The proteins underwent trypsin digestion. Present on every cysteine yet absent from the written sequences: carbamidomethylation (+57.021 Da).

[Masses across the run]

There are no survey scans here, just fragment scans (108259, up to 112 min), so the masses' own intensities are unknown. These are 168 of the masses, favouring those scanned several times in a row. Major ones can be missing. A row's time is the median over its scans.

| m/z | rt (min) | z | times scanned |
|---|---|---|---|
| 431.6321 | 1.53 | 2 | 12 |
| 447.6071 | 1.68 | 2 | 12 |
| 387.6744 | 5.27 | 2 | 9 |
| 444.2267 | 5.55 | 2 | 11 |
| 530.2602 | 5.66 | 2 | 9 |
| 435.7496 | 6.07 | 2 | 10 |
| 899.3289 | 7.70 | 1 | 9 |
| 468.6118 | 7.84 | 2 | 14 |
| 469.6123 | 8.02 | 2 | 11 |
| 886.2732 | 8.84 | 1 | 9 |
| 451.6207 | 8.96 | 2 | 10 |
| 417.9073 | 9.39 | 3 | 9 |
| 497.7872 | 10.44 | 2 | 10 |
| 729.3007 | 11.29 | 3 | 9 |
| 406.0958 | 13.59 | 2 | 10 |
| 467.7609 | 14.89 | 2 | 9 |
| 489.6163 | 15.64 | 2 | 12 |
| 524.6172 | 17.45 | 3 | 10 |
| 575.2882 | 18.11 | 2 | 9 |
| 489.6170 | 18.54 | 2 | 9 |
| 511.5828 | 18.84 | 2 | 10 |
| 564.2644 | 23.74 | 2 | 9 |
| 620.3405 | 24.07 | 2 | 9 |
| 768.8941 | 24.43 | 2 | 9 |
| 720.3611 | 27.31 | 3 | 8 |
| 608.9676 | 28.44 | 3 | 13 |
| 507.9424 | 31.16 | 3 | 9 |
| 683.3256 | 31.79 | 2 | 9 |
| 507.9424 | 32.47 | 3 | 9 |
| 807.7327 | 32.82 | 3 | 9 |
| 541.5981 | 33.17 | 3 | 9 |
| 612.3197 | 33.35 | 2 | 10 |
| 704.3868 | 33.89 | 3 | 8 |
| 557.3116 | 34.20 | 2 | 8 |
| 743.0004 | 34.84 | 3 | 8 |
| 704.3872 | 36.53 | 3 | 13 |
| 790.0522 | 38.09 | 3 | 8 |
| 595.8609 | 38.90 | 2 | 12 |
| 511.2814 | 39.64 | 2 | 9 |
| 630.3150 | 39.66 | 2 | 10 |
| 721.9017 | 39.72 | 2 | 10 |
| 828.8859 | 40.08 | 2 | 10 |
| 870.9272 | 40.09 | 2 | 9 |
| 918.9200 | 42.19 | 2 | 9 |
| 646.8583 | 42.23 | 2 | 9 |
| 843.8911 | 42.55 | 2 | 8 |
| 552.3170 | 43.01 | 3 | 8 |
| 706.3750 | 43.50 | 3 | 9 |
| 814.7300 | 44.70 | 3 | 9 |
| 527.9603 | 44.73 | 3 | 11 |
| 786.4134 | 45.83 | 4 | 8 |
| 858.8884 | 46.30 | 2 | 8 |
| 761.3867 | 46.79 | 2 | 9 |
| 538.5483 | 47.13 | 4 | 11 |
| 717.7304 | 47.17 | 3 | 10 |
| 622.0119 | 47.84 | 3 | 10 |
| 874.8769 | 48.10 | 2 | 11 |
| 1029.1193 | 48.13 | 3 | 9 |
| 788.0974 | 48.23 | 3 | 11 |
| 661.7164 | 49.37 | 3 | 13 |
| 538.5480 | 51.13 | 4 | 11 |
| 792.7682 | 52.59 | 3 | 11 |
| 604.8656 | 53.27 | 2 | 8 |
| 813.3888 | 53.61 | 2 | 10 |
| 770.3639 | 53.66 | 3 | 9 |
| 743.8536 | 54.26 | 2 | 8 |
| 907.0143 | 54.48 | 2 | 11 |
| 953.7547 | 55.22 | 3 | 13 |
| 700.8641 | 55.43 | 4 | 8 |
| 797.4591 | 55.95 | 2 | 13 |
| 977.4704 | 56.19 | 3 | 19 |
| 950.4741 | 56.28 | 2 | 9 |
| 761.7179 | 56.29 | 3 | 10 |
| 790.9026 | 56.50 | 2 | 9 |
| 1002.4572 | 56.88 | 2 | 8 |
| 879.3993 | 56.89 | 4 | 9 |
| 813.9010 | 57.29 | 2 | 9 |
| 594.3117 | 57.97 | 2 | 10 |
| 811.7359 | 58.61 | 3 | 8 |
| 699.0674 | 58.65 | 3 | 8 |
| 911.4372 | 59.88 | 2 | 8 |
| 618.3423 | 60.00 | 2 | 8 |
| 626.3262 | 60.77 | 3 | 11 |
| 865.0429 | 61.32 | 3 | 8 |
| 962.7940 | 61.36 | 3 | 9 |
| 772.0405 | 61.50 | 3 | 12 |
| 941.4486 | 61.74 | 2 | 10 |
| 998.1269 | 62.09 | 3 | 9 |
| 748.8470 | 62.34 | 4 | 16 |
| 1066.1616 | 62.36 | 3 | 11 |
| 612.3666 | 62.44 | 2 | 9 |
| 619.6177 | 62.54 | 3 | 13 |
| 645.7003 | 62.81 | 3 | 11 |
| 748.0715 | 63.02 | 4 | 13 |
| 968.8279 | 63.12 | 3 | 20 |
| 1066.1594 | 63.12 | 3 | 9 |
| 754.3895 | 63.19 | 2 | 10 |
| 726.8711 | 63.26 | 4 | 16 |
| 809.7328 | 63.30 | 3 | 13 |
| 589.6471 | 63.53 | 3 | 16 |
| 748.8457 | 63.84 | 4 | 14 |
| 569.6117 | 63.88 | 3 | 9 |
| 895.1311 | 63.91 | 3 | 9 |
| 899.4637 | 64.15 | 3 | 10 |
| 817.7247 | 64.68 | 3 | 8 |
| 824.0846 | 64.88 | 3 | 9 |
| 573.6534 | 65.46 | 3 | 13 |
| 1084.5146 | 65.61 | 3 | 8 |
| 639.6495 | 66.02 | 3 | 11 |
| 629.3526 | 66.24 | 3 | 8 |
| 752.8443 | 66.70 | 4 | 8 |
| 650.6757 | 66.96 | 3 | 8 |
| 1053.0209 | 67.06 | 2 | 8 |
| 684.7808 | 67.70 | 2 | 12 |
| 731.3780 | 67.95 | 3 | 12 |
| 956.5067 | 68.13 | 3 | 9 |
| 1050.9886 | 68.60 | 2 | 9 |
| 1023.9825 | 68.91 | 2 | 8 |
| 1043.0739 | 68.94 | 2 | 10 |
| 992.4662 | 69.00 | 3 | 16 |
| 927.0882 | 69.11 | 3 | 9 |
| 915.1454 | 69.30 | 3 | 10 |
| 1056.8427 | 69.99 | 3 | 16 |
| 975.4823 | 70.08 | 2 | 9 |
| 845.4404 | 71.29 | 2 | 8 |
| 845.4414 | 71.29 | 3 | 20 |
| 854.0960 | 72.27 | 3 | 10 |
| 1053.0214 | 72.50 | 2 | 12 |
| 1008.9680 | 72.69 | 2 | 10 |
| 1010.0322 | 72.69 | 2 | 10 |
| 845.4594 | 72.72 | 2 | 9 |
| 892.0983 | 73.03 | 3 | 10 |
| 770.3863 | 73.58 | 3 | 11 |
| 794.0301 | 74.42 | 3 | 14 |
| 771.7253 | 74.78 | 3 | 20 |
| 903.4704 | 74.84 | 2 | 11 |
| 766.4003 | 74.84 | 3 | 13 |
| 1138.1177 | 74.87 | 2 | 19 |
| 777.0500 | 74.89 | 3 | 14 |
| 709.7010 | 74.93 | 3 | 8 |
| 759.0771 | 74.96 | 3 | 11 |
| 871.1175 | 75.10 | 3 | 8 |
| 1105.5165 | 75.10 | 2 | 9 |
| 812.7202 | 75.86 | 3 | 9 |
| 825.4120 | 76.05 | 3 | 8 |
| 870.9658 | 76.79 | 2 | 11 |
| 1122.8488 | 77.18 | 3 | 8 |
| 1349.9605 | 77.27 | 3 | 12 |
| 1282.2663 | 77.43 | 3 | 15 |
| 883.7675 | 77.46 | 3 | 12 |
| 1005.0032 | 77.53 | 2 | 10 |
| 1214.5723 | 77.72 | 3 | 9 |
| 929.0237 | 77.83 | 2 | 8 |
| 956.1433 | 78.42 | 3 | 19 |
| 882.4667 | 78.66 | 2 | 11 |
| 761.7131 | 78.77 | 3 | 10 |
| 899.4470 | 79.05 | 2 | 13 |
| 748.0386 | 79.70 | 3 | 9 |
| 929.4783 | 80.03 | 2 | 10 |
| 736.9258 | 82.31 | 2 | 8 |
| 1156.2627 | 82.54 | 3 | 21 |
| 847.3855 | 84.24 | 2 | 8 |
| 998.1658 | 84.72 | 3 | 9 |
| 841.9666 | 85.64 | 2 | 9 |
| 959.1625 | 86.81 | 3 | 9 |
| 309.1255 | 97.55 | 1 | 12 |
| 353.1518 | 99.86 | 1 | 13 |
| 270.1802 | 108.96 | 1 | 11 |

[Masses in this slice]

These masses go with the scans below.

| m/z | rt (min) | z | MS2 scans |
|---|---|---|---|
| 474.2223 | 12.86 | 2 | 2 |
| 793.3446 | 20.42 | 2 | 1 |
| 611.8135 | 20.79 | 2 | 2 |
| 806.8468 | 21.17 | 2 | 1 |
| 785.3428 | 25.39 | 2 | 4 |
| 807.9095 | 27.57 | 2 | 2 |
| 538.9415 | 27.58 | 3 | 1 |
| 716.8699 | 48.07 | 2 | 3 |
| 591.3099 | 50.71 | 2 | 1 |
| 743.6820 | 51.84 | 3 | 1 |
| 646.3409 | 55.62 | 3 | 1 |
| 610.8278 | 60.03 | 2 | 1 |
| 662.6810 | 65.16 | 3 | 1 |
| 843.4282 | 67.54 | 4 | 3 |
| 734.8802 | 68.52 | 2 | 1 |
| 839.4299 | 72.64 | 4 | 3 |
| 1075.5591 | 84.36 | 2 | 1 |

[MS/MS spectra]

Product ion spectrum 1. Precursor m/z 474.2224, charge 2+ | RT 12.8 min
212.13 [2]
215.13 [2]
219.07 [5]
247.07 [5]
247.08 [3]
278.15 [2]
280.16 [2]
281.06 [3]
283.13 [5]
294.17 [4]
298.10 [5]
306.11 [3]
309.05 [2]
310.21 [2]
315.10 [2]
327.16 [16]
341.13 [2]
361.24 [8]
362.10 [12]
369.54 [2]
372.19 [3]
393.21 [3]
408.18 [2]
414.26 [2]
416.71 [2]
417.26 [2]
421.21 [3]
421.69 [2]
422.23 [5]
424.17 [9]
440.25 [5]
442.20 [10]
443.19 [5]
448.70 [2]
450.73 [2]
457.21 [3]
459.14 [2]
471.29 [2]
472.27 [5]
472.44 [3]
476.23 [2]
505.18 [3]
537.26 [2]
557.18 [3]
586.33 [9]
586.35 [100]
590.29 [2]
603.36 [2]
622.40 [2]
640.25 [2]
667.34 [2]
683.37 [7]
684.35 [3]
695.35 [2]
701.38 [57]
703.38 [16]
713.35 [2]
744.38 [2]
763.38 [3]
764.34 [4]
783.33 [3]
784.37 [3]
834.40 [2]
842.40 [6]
Fragment matches:
y3 +TIK 361.24
y5 +PQ 586.35
y6 +D 701.38
y7²⁺ +M 416.71
b2 +DM 247.08
b3 +D 362.10
b4 +P 459.14
y4-H2O 471.29
y4-NH3 472.27
y6-H2O 683.37
y6-NH3 684.35
b7-H2O 783.33
int PQT 327.16
int PQTI 440.25
Possible sequences:
- DMDPQTIK: 0.95

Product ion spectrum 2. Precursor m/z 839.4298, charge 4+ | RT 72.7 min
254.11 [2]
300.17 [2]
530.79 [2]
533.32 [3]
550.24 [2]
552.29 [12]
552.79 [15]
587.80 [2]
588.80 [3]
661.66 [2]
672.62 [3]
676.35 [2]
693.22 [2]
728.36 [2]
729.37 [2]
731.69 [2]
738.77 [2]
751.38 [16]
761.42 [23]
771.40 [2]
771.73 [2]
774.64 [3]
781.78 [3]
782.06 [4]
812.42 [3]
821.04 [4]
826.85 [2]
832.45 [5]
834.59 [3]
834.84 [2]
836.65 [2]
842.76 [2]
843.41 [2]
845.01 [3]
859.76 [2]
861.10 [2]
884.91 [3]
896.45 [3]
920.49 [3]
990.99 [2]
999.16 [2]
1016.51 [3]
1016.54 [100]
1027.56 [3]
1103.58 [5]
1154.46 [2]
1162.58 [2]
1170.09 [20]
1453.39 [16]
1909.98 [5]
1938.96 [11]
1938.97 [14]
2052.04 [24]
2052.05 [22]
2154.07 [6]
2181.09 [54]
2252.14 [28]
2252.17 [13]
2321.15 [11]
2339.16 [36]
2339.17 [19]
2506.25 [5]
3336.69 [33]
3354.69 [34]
Fragment matches:
y5 533.32
y7 +PM 761.42
y8 +A 832.45
y10 +PS 1016.54
y11 +S 1103.58
y11²⁺ 552.29
y12²⁺ +A 587.80
b16²⁺ 896.45
b17 +F 1938.97
b18 +I 2052.05
b19 +E 2181.09
b20 +A 2252.14
b20³⁺ 751.38
b21 +S 2339.17
b21²⁺ 1170.09
b21-H2O 2321.15
b23-NH3 2506.25
p 3354.69
y11²⁺ isotope 552.79
Possible sequences:
- TVVLGIRPEDIHDSQMFIEASPSAPMTSVVK: 0.90

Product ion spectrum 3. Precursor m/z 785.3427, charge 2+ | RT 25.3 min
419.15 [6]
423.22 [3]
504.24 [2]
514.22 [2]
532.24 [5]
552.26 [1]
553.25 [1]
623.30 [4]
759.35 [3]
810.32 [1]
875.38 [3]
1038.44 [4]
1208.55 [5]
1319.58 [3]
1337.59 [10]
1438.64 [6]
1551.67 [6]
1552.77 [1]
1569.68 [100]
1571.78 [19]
Fragment matches:
y3 +FEK 423.22
y4 +E 552.26
y5 +A 623.30
y7 +DH 875.38
y8 +Y 1038.44
y10 +GI 1208.55
y11 +E 1337.59
y12 +T 1438.64
b4 419.15
b5 +I 532.24
b7 +YD 810.32
y11-H2O 1319.58
b5-H2O 514.22
a5 504.24
p 1569.68
Possible sequences:
- MTEGIYDHAEFEK: 0.99

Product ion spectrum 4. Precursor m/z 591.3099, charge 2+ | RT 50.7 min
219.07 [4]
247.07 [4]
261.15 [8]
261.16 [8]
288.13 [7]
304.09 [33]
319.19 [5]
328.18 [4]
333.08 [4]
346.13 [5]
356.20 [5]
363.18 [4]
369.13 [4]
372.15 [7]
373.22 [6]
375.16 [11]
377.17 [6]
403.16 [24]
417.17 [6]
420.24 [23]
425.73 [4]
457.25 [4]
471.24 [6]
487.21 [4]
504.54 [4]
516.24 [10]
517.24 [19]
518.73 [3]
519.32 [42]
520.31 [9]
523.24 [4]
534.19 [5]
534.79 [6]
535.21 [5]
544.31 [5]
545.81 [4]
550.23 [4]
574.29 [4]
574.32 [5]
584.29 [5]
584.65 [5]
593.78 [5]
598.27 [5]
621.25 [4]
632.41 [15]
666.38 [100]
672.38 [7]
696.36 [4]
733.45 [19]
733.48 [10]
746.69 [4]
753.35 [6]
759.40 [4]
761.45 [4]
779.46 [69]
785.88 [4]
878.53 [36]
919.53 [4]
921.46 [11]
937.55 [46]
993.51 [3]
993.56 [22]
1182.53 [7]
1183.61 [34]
Fragment matches:
y3 +TAK 319.19
y4 +T 420.24
y5 +V 519.32
y6 +F 666.38
y7 +I 779.46
y8 +V 878.53
y9 +D 993.56
b3 +GMD 304.09
b4 +V 403.16
b5 +I 516.24
y7-H2O 761.45
int IF 261.16
Possible sequences:
- GMDVIFVTTAK: 0.99

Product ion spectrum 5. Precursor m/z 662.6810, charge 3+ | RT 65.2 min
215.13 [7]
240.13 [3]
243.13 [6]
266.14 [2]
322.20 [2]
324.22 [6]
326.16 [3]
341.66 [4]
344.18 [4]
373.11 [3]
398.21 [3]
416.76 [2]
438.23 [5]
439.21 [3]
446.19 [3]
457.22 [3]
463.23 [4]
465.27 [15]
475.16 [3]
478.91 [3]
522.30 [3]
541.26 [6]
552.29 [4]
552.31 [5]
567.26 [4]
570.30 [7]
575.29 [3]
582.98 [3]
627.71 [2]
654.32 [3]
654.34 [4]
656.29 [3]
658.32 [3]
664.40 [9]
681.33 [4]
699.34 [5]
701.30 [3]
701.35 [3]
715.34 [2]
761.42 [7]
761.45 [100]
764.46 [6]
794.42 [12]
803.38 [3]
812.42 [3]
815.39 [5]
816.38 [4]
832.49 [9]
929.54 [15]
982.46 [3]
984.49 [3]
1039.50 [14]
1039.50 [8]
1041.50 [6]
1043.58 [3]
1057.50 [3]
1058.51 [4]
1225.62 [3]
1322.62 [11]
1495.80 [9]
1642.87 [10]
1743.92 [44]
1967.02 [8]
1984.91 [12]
Fragment matches:
y3 +YQK 438.23
y5 +II 664.40
y6 +P 761.45
y7 +A 832.49
y7²⁺ 416.76
y8 +P 929.54
y8²⁺ 465.27
y10 +GG 1043.58
y10²⁺ 522.30
y14 1495.80
y15 +F 1642.87
y16 +T 1743.92
b2 +EI 243.13
b3 +T 344.18
b6 +FAH 699.34
b7 +I 812.42
b10 +MGG 1057.50
b12 +PA 1225.62
b6-H2O 681.33
b7-H2O 794.42
b8-H2O²⁺ 463.23
b9-H2O 982.46
b10-H2O 1039.50
a2 215.13
int HIMG 439.21
int TFAH 457.22
Possible sequences:
- EITFAHIMGGPAPIIYQK: 0.99

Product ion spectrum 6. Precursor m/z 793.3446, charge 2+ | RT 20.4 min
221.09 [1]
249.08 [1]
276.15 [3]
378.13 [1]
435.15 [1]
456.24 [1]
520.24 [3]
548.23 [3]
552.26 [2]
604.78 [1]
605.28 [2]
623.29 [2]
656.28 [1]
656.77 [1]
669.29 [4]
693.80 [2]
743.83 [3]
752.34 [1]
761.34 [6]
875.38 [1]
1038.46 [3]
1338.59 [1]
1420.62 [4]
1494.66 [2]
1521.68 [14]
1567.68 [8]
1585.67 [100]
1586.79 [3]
Relative to scan 3, the neutral mass is about 16.00 Da heavier. Recurring here: that scan's y4, y5, y7 and y8. Moved by the same mass: scan 3's b4 to 435.15.
Fragment matches:
y2 +EK 276.15
y4 +EF 552.26
y5 +A 623.29
y7 +DH 875.38
y8 +Y 1038.46
y10²⁺ +GI 604.78
y11²⁺ +E 669.29
b2 +M[Oxidation]T 249.08
b3 +E 378.13
b4 +G 435.15
b5 +I 548.23
y5-H2O 605.28
y12-H2O 1420.62
a5 520.24
p-CH4SO²⁺ 761.34
Possible sequences:
- M[Oxidation]TEGIYDHAEFEK: 0.90

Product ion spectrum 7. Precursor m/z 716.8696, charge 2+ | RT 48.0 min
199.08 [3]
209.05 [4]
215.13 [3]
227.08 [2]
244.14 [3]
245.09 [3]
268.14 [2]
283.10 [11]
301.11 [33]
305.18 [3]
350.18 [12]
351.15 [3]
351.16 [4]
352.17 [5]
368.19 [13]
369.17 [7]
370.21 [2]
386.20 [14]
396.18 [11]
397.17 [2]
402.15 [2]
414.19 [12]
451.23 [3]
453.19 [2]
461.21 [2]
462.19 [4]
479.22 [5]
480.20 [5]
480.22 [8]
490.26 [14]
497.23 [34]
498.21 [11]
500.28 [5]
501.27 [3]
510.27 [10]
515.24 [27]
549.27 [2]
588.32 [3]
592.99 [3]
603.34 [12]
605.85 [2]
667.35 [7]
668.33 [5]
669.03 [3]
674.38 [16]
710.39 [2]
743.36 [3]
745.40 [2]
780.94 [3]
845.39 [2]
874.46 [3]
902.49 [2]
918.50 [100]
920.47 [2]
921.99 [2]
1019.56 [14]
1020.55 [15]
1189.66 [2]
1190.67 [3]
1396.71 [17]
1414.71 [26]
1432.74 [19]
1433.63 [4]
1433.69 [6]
Fragment matches:
y3 +ASK 305.18
y5 +AN 490.26
y6 +L 603.34
y7 +A 674.38
y9 +PF 918.50
y10 +T 1019.56
y10²⁺ 510.27
y12 +GI 1189.66
b3 +ENG 301.11
b4 +I 414.19
b5 +T 515.24
y9-NH3²⁺ 451.23
y10-H2O²⁺ 501.27
b3-H2O 283.10
b4-H2O 396.18
b4-NH3 397.17
b5-H2O 497.23
b5-NH3 498.21
a4 386.20
p 1432.74
int ALAN 370.21
int PFALA 500.28
y12 isotope 1190.67
Possible sequences:
- ENGITPFALANASK: 0.99

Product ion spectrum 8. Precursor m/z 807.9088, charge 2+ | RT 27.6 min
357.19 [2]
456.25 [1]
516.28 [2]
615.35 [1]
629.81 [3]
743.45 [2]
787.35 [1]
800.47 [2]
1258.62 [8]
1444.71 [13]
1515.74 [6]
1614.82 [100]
Fragment matches:
y4 516.28
y5 +V 615.35
y6 +K 743.45
y7 +G 800.47
y11 1258.62
y11²⁺ 629.81
y12 +W 1444.71
y13 +A 1515.74
b3 +VAW 357.19
b4 +V 456.25
Possible sequences:
- VAWVDDEGKVQVNR: 0.99

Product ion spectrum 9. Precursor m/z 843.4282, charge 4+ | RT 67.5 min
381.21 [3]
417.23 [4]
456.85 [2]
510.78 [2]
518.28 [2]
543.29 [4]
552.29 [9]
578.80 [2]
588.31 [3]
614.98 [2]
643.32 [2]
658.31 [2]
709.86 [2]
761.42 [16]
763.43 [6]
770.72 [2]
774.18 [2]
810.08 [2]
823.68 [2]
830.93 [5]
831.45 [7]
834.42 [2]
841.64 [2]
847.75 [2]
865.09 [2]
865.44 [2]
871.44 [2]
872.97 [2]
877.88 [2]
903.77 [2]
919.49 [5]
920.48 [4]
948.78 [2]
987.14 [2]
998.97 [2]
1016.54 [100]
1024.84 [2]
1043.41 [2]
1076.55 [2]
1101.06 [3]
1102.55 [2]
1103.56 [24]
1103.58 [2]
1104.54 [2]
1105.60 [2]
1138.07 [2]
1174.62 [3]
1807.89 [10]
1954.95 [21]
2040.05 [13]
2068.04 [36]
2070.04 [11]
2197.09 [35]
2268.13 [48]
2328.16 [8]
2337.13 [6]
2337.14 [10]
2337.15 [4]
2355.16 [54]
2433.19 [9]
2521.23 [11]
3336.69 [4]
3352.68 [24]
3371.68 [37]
Compared with scan 2, this peptide measures about 15.99 Da heavier. The peaks in common include scan 2's y7, y10, y11 and y11²⁺. Shifted by that mass: scan 2's b17 to 1954.95, b18 to 2068.04, b19 to 2197.09, b20 to 2268.13, b21 to 2355.16.
Fragment matches:
y7 761.42
y7²⁺ 381.21
y9 +SA 919.49
y10 +P 1016.54
y11 +S 1103.58
y11²⁺ 552.29
y12 +A 1174.62
b15²⁺ 830.93
b16 +M[Oxidation] 1807.89
b17 +F 1954.95
b18 +I 2068.04
b19 +E 2197.09
b20 +A 2268.13
b21 +S 2355.16
y11-H2O²⁺ 543.29
y12-H2O²⁺ 578.80
y13-H2O²⁺ 643.32
b21-H2O 2337.15
b23-H2O 2521.23
a18 2040.05
Possible sequences:
- TVVLGIRPEDIHDSQM[Oxidation]FIEASPSAPMTSVVK: 0.90

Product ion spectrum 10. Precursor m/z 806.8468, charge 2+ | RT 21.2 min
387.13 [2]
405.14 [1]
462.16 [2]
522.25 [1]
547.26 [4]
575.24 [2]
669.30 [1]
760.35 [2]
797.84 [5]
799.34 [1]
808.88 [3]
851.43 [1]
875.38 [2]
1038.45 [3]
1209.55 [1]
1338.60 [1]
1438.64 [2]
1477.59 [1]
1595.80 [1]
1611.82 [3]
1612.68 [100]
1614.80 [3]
Fragment matches:
y6 760.35
y7 +D 875.38
y8 +Y 1038.45
y11²⁺ +EGI 669.30
y12 +T 1438.64
b3 +[Carbamyl]-MTE 405.14
b4 +G 462.16
b5 +I 575.24
b3-H2O 387.13
p-H2O²⁺ 797.84
p 1612.68
Possible sequences:
- [Carbamyl]-MTEGIYDHAEFEK: 0.35

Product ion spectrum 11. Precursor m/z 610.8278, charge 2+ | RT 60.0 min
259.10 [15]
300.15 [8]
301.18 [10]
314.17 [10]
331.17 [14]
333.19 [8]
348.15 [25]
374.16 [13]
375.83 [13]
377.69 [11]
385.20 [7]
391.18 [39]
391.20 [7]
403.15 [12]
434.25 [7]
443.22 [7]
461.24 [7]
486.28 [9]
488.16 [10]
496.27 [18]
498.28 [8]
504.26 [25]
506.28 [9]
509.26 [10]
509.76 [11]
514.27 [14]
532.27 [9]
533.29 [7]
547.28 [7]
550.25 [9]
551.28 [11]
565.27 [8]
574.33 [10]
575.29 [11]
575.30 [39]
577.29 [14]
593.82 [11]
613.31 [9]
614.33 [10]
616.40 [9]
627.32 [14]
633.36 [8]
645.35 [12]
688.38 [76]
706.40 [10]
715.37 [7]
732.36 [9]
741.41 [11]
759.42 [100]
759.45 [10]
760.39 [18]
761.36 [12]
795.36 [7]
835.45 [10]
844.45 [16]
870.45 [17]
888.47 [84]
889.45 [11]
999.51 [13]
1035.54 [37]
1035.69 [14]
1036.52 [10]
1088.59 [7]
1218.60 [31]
Fragment matches:
y3 +DEK 391.18
y4 +L 504.26
y5 +A 575.30
y6 +L 688.38
y7 +A 759.42
y8 +E 888.47
y9 +F 1035.54
b4 461.24
b5 +A 532.27
b6 +L 645.35
y3-NH3 374.16
y7-H2O 741.41
y8-H2O 870.45
y9-H2O²⁺ 509.26
y9-NH3²⁺ 509.76
b4-H2O 443.22
b5-H2O 514.27
int ALD 300.15
int EAL 314.17
int FEA 348.15
int EALA 385.20
Possible sequences:
- ALFEALALDEK selected as M+1: 0.99

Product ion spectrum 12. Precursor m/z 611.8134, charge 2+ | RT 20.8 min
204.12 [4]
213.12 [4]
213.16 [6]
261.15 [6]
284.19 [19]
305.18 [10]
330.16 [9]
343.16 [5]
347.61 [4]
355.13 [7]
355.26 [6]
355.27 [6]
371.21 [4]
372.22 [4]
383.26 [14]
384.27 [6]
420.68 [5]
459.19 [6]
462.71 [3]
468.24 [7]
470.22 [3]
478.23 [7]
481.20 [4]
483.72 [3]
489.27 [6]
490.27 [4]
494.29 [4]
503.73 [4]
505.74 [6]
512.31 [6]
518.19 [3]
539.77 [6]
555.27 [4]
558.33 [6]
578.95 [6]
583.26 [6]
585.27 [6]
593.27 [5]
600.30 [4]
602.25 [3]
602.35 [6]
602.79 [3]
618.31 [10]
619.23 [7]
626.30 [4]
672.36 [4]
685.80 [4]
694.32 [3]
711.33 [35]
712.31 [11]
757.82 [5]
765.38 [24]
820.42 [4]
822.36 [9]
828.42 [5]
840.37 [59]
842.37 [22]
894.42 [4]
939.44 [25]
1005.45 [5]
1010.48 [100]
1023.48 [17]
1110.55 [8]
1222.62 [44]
Fragment matches:
y3 +TGK 305.18
y4 +Y 468.24
y5 +D 583.26
y6 +Q 711.33
y7 +E 840.37
y7²⁺ 420.68
y8 +V 939.44
y8²⁺ 470.22
y9 +A 1010.48
y9²⁺ 505.74
y10²⁺ +V 555.27
b2 +LV 213.16
b3 +A 284.19
b4 +V 383.26
b5 +E 512.31
y7-H2O 822.36
b5-H2O 494.29
p 1222.62
Possible sequences:
- LVAVEQDYTGK: 0.99

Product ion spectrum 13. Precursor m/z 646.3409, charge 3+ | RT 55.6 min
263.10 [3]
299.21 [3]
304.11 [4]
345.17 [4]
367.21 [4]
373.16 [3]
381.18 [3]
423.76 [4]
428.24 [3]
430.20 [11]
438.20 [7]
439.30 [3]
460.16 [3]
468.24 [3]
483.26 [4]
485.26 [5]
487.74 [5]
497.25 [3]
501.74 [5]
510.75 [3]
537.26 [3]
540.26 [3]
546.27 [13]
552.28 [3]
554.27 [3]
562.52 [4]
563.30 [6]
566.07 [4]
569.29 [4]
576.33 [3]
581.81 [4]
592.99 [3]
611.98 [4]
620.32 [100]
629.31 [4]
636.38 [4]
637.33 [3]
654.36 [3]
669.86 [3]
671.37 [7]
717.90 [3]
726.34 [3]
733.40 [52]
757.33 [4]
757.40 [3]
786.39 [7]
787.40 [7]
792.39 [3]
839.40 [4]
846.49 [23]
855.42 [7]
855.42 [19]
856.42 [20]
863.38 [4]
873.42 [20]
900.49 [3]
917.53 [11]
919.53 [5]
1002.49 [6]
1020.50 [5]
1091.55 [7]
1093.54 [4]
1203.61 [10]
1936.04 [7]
Fragment matches:
y5 563.30
y6 +G 620.32
y7 +L 733.40
y7²⁺ 367.21
y8 +I 846.49
y8²⁺ 423.76
y9 +A 917.53
y11²⁺ +SF 576.33
y16²⁺ 855.42
b4 485.26
b6 +SV 671.37
b7 +D 786.39
b8 +S 873.42
b9 +F 1020.50
b9²⁺ 510.75
b10 +A 1091.55
b10²⁺ 546.27
y9-NH3 900.49
b4-NH3 468.24
b6-NH3 654.36
b8-H2O 855.42
b8-NH3 856.42
b9-H2O 1002.49
b9-H2O²⁺ 501.74
b10-H2O²⁺ 537.26
int DST 304.11
Possible sequences:
- KVQESVDSFAILGDSTLK: 0.99

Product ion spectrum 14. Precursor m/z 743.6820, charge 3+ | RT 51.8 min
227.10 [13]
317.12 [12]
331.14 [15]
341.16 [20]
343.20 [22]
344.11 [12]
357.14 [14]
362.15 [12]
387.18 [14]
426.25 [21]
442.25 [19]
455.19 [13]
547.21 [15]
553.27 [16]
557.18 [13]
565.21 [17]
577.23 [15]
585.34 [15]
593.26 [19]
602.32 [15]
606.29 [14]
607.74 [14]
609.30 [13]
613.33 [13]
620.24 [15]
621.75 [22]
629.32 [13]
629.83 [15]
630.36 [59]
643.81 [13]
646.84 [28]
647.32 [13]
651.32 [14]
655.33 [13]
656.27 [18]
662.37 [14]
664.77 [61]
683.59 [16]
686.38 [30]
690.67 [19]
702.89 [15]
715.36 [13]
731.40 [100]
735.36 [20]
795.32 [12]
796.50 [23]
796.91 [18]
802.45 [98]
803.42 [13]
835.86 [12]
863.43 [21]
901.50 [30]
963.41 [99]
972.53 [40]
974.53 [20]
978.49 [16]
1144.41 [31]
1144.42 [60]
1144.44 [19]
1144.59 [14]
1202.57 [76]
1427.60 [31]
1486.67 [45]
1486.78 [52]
Fragment matches:
y6 630.36
y7 +T 731.40
y8 +A 802.45
y9 +V 901.50
y10 +A 972.53
y13²⁺ +AD[Cation:K]I 655.33
y17²⁺ 863.43
y19²⁺ +TE 978.49
b11 1144.41
b14 +IAV 1427.60
y6-NH3 613.33
y9-H2O²⁺ 442.25
y16-H2O²⁺ 796.91
b4-H2O 357.14
int AVAT 343.20
Possible sequences:
- SGETEDSTIADIAVATNAGQIK + a potassium ion in place of a proton (+37.956 Da) (site open): 0.40

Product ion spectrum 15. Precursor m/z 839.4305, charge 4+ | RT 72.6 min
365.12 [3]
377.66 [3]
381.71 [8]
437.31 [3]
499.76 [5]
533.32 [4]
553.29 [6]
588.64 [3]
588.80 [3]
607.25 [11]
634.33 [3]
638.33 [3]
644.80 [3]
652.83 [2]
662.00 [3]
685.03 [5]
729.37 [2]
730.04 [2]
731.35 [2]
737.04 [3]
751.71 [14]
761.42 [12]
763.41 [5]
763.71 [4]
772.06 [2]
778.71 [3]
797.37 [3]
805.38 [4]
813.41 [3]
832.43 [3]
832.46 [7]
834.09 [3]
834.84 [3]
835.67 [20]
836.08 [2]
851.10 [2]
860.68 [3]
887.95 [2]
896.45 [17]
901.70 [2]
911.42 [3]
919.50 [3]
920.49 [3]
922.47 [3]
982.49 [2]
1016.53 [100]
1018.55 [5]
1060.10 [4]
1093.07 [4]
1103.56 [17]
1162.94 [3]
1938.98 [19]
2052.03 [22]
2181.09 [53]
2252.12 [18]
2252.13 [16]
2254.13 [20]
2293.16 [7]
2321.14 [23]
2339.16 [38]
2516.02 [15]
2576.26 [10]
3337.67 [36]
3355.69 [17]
The same precursor as scan 2 and at about the same time. Recurring here: that scan's b19, b20, b21, y5, y7, y8, y10 and y11.
Fragment matches:
y5 533.32
y7 +PM 761.42
y8 +A 832.46
y9 +S 919.50
y10 +P 1016.53
y11 +S 1103.56
y22³⁺ 797.37
b16²⁺ 896.45
b17 +F 1938.98
b18 +I 2052.03
b19 +E 2181.09
b20 +A 2252.13
b21 +S 2339.16
y10-H2O²⁺ 499.76
b16-NH3²⁺ 887.95
b21-H2O 2321.14
b24-H2O 2576.26
Possible sequences:
- TVVLGIRPEDIHDSQMFIEASPSAPMTSVVK: 0.90

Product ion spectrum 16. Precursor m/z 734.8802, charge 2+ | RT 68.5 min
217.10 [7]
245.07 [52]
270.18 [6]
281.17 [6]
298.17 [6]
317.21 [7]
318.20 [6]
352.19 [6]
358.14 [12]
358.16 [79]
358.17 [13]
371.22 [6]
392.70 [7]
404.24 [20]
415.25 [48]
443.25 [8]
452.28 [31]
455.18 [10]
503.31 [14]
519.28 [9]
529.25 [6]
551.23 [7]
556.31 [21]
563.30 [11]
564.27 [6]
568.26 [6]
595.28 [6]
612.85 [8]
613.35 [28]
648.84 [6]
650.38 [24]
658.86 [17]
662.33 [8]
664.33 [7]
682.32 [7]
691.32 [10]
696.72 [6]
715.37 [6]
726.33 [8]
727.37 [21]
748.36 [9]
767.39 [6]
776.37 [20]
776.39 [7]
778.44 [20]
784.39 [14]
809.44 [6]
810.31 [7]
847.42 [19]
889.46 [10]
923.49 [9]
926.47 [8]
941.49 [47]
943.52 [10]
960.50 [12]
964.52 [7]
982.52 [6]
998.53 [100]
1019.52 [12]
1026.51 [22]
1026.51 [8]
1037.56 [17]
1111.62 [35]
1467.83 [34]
Fragment matches:
y3 +LGK 317.21
y4 +S 404.24
y5 +V 503.31
y6 +F 650.38
y7 +Q 778.44
y8 +Y 941.49
y9 +G 998.53
y10 +I 1111.62
y10²⁺ 556.31
y11²⁺ +I 612.85
b2 +DE 245.07
b3 +I 358.16
b6 +IGY 691.32
y8-H2O 923.49
Possible sequences:
- DEIIGYQFVSLGK: 0.99

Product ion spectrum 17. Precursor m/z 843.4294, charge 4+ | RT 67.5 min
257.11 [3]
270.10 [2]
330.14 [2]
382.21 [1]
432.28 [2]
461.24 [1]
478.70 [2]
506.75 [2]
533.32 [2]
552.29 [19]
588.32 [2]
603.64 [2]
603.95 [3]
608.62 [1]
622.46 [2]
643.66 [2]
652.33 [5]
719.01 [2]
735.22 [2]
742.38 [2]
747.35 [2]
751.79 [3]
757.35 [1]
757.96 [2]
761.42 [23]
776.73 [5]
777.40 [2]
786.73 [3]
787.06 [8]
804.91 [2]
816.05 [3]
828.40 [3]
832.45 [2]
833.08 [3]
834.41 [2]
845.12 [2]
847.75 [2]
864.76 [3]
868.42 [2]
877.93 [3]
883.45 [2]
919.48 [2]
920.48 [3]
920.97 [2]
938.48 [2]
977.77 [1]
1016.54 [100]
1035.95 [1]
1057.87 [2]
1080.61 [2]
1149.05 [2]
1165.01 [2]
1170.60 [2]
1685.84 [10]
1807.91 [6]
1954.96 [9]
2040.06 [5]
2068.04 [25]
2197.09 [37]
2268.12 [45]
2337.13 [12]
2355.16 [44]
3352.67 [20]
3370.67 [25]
The same precursor as scan 9 and at about the same time. Shared peaks include scan 9's b18, b19, b20, b21, y7, y9, y10 and y11²⁺.
Fragment matches:
y4 432.28
y5 +T 533.32
y7 +PM 761.42
y8 +A 832.45
y9 +S 919.48
y10 +P 1016.54
y11²⁺ +S 552.29
y13²⁺ +EA 652.33
b10 1080.61
b16 1807.91
b17 +F 1954.96
b18 +I 2068.04
b19 +E 2197.09
b20 +A 2268.12
b21 +S 2355.16
b21-H2O 2337.13
p²⁺ 1685.84
p 3370.67
int FIEA 461.24
Possible sequences:
- TVVLGIRPEDIHDSQM[Oxidation]FIEASPSAPMTSVVK: 0.90

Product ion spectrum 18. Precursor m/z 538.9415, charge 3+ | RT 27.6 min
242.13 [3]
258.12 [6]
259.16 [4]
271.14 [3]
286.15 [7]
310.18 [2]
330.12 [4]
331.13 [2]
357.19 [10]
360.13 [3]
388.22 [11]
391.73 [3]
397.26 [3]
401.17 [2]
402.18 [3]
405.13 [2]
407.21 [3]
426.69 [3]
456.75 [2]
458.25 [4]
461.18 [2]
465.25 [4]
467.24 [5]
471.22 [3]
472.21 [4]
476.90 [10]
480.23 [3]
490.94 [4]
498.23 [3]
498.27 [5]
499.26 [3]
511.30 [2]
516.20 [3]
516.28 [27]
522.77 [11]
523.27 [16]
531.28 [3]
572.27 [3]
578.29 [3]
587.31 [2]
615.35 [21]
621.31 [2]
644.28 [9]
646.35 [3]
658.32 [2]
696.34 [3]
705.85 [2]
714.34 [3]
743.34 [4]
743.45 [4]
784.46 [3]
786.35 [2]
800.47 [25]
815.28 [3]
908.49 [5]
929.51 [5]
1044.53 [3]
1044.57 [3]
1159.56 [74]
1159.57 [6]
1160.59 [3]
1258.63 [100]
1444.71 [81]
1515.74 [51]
The same neutral mass as scan 8, at another charge and at about the same time. Recurring here: scan 8's b3, y4, y5, y6, y7, y11, y12 and y13.
Fragment matches:
y4 516.28
y5 +V 615.35
y6 +K 743.45
y7 +G 800.47
y8 +E 929.51
y8²⁺ 465.25
y9 +D 1044.53
y9²⁺ 522.77
y10 +D 1159.57
y11 +V 1258.63
y12 +W 1444.71
y13 +A 1515.74
b3 +VAW 357.19
y4-H2O 498.27
y4-NH3 499.26
y11-NH3²⁺ 621.31
y12-NH3²⁺ 714.34
int WV 286.15
int AWVD 472.21
int WVDD 516.20
Possible sequences:
- VAWVDDEGKVQVNR: 0.99

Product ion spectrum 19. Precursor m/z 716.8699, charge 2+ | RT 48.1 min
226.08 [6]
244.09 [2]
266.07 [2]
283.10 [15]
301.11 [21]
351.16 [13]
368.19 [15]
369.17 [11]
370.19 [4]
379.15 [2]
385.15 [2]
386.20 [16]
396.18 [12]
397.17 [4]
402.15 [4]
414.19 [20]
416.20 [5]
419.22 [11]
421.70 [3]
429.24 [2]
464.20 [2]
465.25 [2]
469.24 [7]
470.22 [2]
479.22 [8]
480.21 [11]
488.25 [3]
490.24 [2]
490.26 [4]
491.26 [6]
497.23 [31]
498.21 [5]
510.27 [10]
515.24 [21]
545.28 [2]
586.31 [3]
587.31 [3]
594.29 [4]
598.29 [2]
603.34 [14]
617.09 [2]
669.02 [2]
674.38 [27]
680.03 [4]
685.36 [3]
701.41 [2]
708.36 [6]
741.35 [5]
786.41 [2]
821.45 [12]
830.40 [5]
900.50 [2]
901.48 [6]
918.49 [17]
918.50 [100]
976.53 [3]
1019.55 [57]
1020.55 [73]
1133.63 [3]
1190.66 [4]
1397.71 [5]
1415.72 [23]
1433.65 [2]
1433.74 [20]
The same precursor as scan 7 and at about the same time. Shared peaks include scan 7's b4, b5, y5, y6, y7, y9, y10 and y10²⁺.
Fragment matches:
y4 419.22
y5 +A 490.26
y6 +L 603.34
y7 +A 674.38
y8 +F 821.45
y9 +P 918.50
y10 +T 1019.55
y10²⁺ 510.27
b2 +EN 244.09
b3 +G 301.11
b4 +I 414.19
b5 +T 515.24
b8 +PFA 830.40
y6-NH3 586.31
y9-H2O 900.50
y9-NH3 901.48
b2-H2O 226.08
b3-H2O 283.10
b4-H2O 396.18
b4-NH3 397.17
b5-H2O 497.23
b5-NH3 498.21
b6-H2O 594.29
b7-H2O 741.35
p-NH3²⁺ 708.36
y10 isotope 1020.55
Possible sequences:
- ENGITPFALANASK: 0.99

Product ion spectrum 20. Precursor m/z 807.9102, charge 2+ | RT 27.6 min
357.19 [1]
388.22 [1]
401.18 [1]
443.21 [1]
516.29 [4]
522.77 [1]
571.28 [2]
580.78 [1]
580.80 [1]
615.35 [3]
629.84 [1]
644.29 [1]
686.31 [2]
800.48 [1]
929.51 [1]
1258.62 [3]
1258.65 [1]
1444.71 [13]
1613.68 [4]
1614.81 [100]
The same precursor as scan 8 and at about the same time. The peaks in common include scan 8's b3, y4, y5, y7 and y12.
Fragment matches:
y4 516.29
y5 +V 615.35
y7 +GK 800.48
y8 +E 929.51
y9²⁺ +D 522.77
y11 +VD 1258.65
y11²⁺ 629.84
y12 +W 1444.71
b3 +VAW 357.19
b5 +VD 571.28
b6 +D 686.31
p 1614.81
int WVD 401.18
Possible sequences:
- VAWVDDEGKVQVNR: 0.99

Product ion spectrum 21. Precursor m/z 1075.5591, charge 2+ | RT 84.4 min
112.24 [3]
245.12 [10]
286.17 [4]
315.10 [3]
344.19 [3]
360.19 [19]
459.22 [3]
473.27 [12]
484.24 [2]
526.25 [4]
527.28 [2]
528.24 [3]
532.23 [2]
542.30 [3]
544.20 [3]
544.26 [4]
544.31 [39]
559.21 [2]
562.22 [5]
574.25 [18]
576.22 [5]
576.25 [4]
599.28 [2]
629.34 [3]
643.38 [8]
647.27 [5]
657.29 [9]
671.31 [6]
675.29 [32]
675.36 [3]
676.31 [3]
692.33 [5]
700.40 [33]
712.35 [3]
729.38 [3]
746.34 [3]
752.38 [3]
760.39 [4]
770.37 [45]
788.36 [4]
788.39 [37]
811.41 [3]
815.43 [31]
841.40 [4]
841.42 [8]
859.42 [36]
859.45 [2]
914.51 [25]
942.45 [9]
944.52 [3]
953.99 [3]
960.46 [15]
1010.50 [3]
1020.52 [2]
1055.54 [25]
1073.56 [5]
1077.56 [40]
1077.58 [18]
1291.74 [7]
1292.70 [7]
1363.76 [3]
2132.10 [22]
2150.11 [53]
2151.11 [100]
Fragment matches:
y3 +NAR 360.19
y4 +L 473.27
y5 +A 544.31
y6 +V 643.38
y7 +G 700.40
y8 +D 815.43
y9 +V 914.51
y10 +Y 1077.56
b2 +MI 245.12
b3 +V 344.19
b4 +D 459.22
b5 +D 574.25
b6 +T 675.29
b7 +I 788.39
b8 +A 859.42
b9 +T 960.46
b10 +I 1073.56
y5-NH3 527.28
b6-H2O 657.29
b7-H2O 770.37
b8-H2O 841.40
b9-H2O 942.45
b10-H2O 1055.54
Possible sequences:
- MIVDDTIATIYVDGVALNAR: 0.99

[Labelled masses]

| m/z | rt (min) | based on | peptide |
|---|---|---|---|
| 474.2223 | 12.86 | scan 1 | DMDPQTIK |
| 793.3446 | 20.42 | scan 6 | M[Oxidation]TEGIYDHAEFEK |
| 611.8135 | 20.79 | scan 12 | LVAVEQDYTGK |
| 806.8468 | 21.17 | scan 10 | [Carbamyl]-MTEGIYDHAEFEK (only a guess) |
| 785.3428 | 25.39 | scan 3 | MTEGIYDHAEFEK |
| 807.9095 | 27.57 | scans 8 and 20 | VAWVDDEGKVQVNR |
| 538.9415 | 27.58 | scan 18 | VAWVDDEGKVQVNR |
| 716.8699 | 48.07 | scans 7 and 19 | ENGITPFALANASK |
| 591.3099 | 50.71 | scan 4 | GMDVIFVTTAK |
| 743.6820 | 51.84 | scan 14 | SGETEDSTIADIAVATNAGQIK with a potassium ion in place of a proton (+37.956 Da) (unlocalised) (only a guess) |
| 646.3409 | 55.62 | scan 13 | KVQESVDSFAILGDSTLK |
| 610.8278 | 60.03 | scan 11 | ALFEALALDEK selected as M+1 |
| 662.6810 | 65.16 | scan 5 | EITFAHIMGGPAPIIYQK |
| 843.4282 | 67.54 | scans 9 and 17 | TVVLGIRPEDIHDSQM[Oxidation]FIEASPSAPMTSVVK |
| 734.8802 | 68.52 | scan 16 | DEIIGYQFVSLGK |
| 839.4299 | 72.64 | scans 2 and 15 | TVVLGIRPEDIHDSQMFIEASPSAPMTSVVK |
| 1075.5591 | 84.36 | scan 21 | MIVDDTIATIYVDGVALNAR |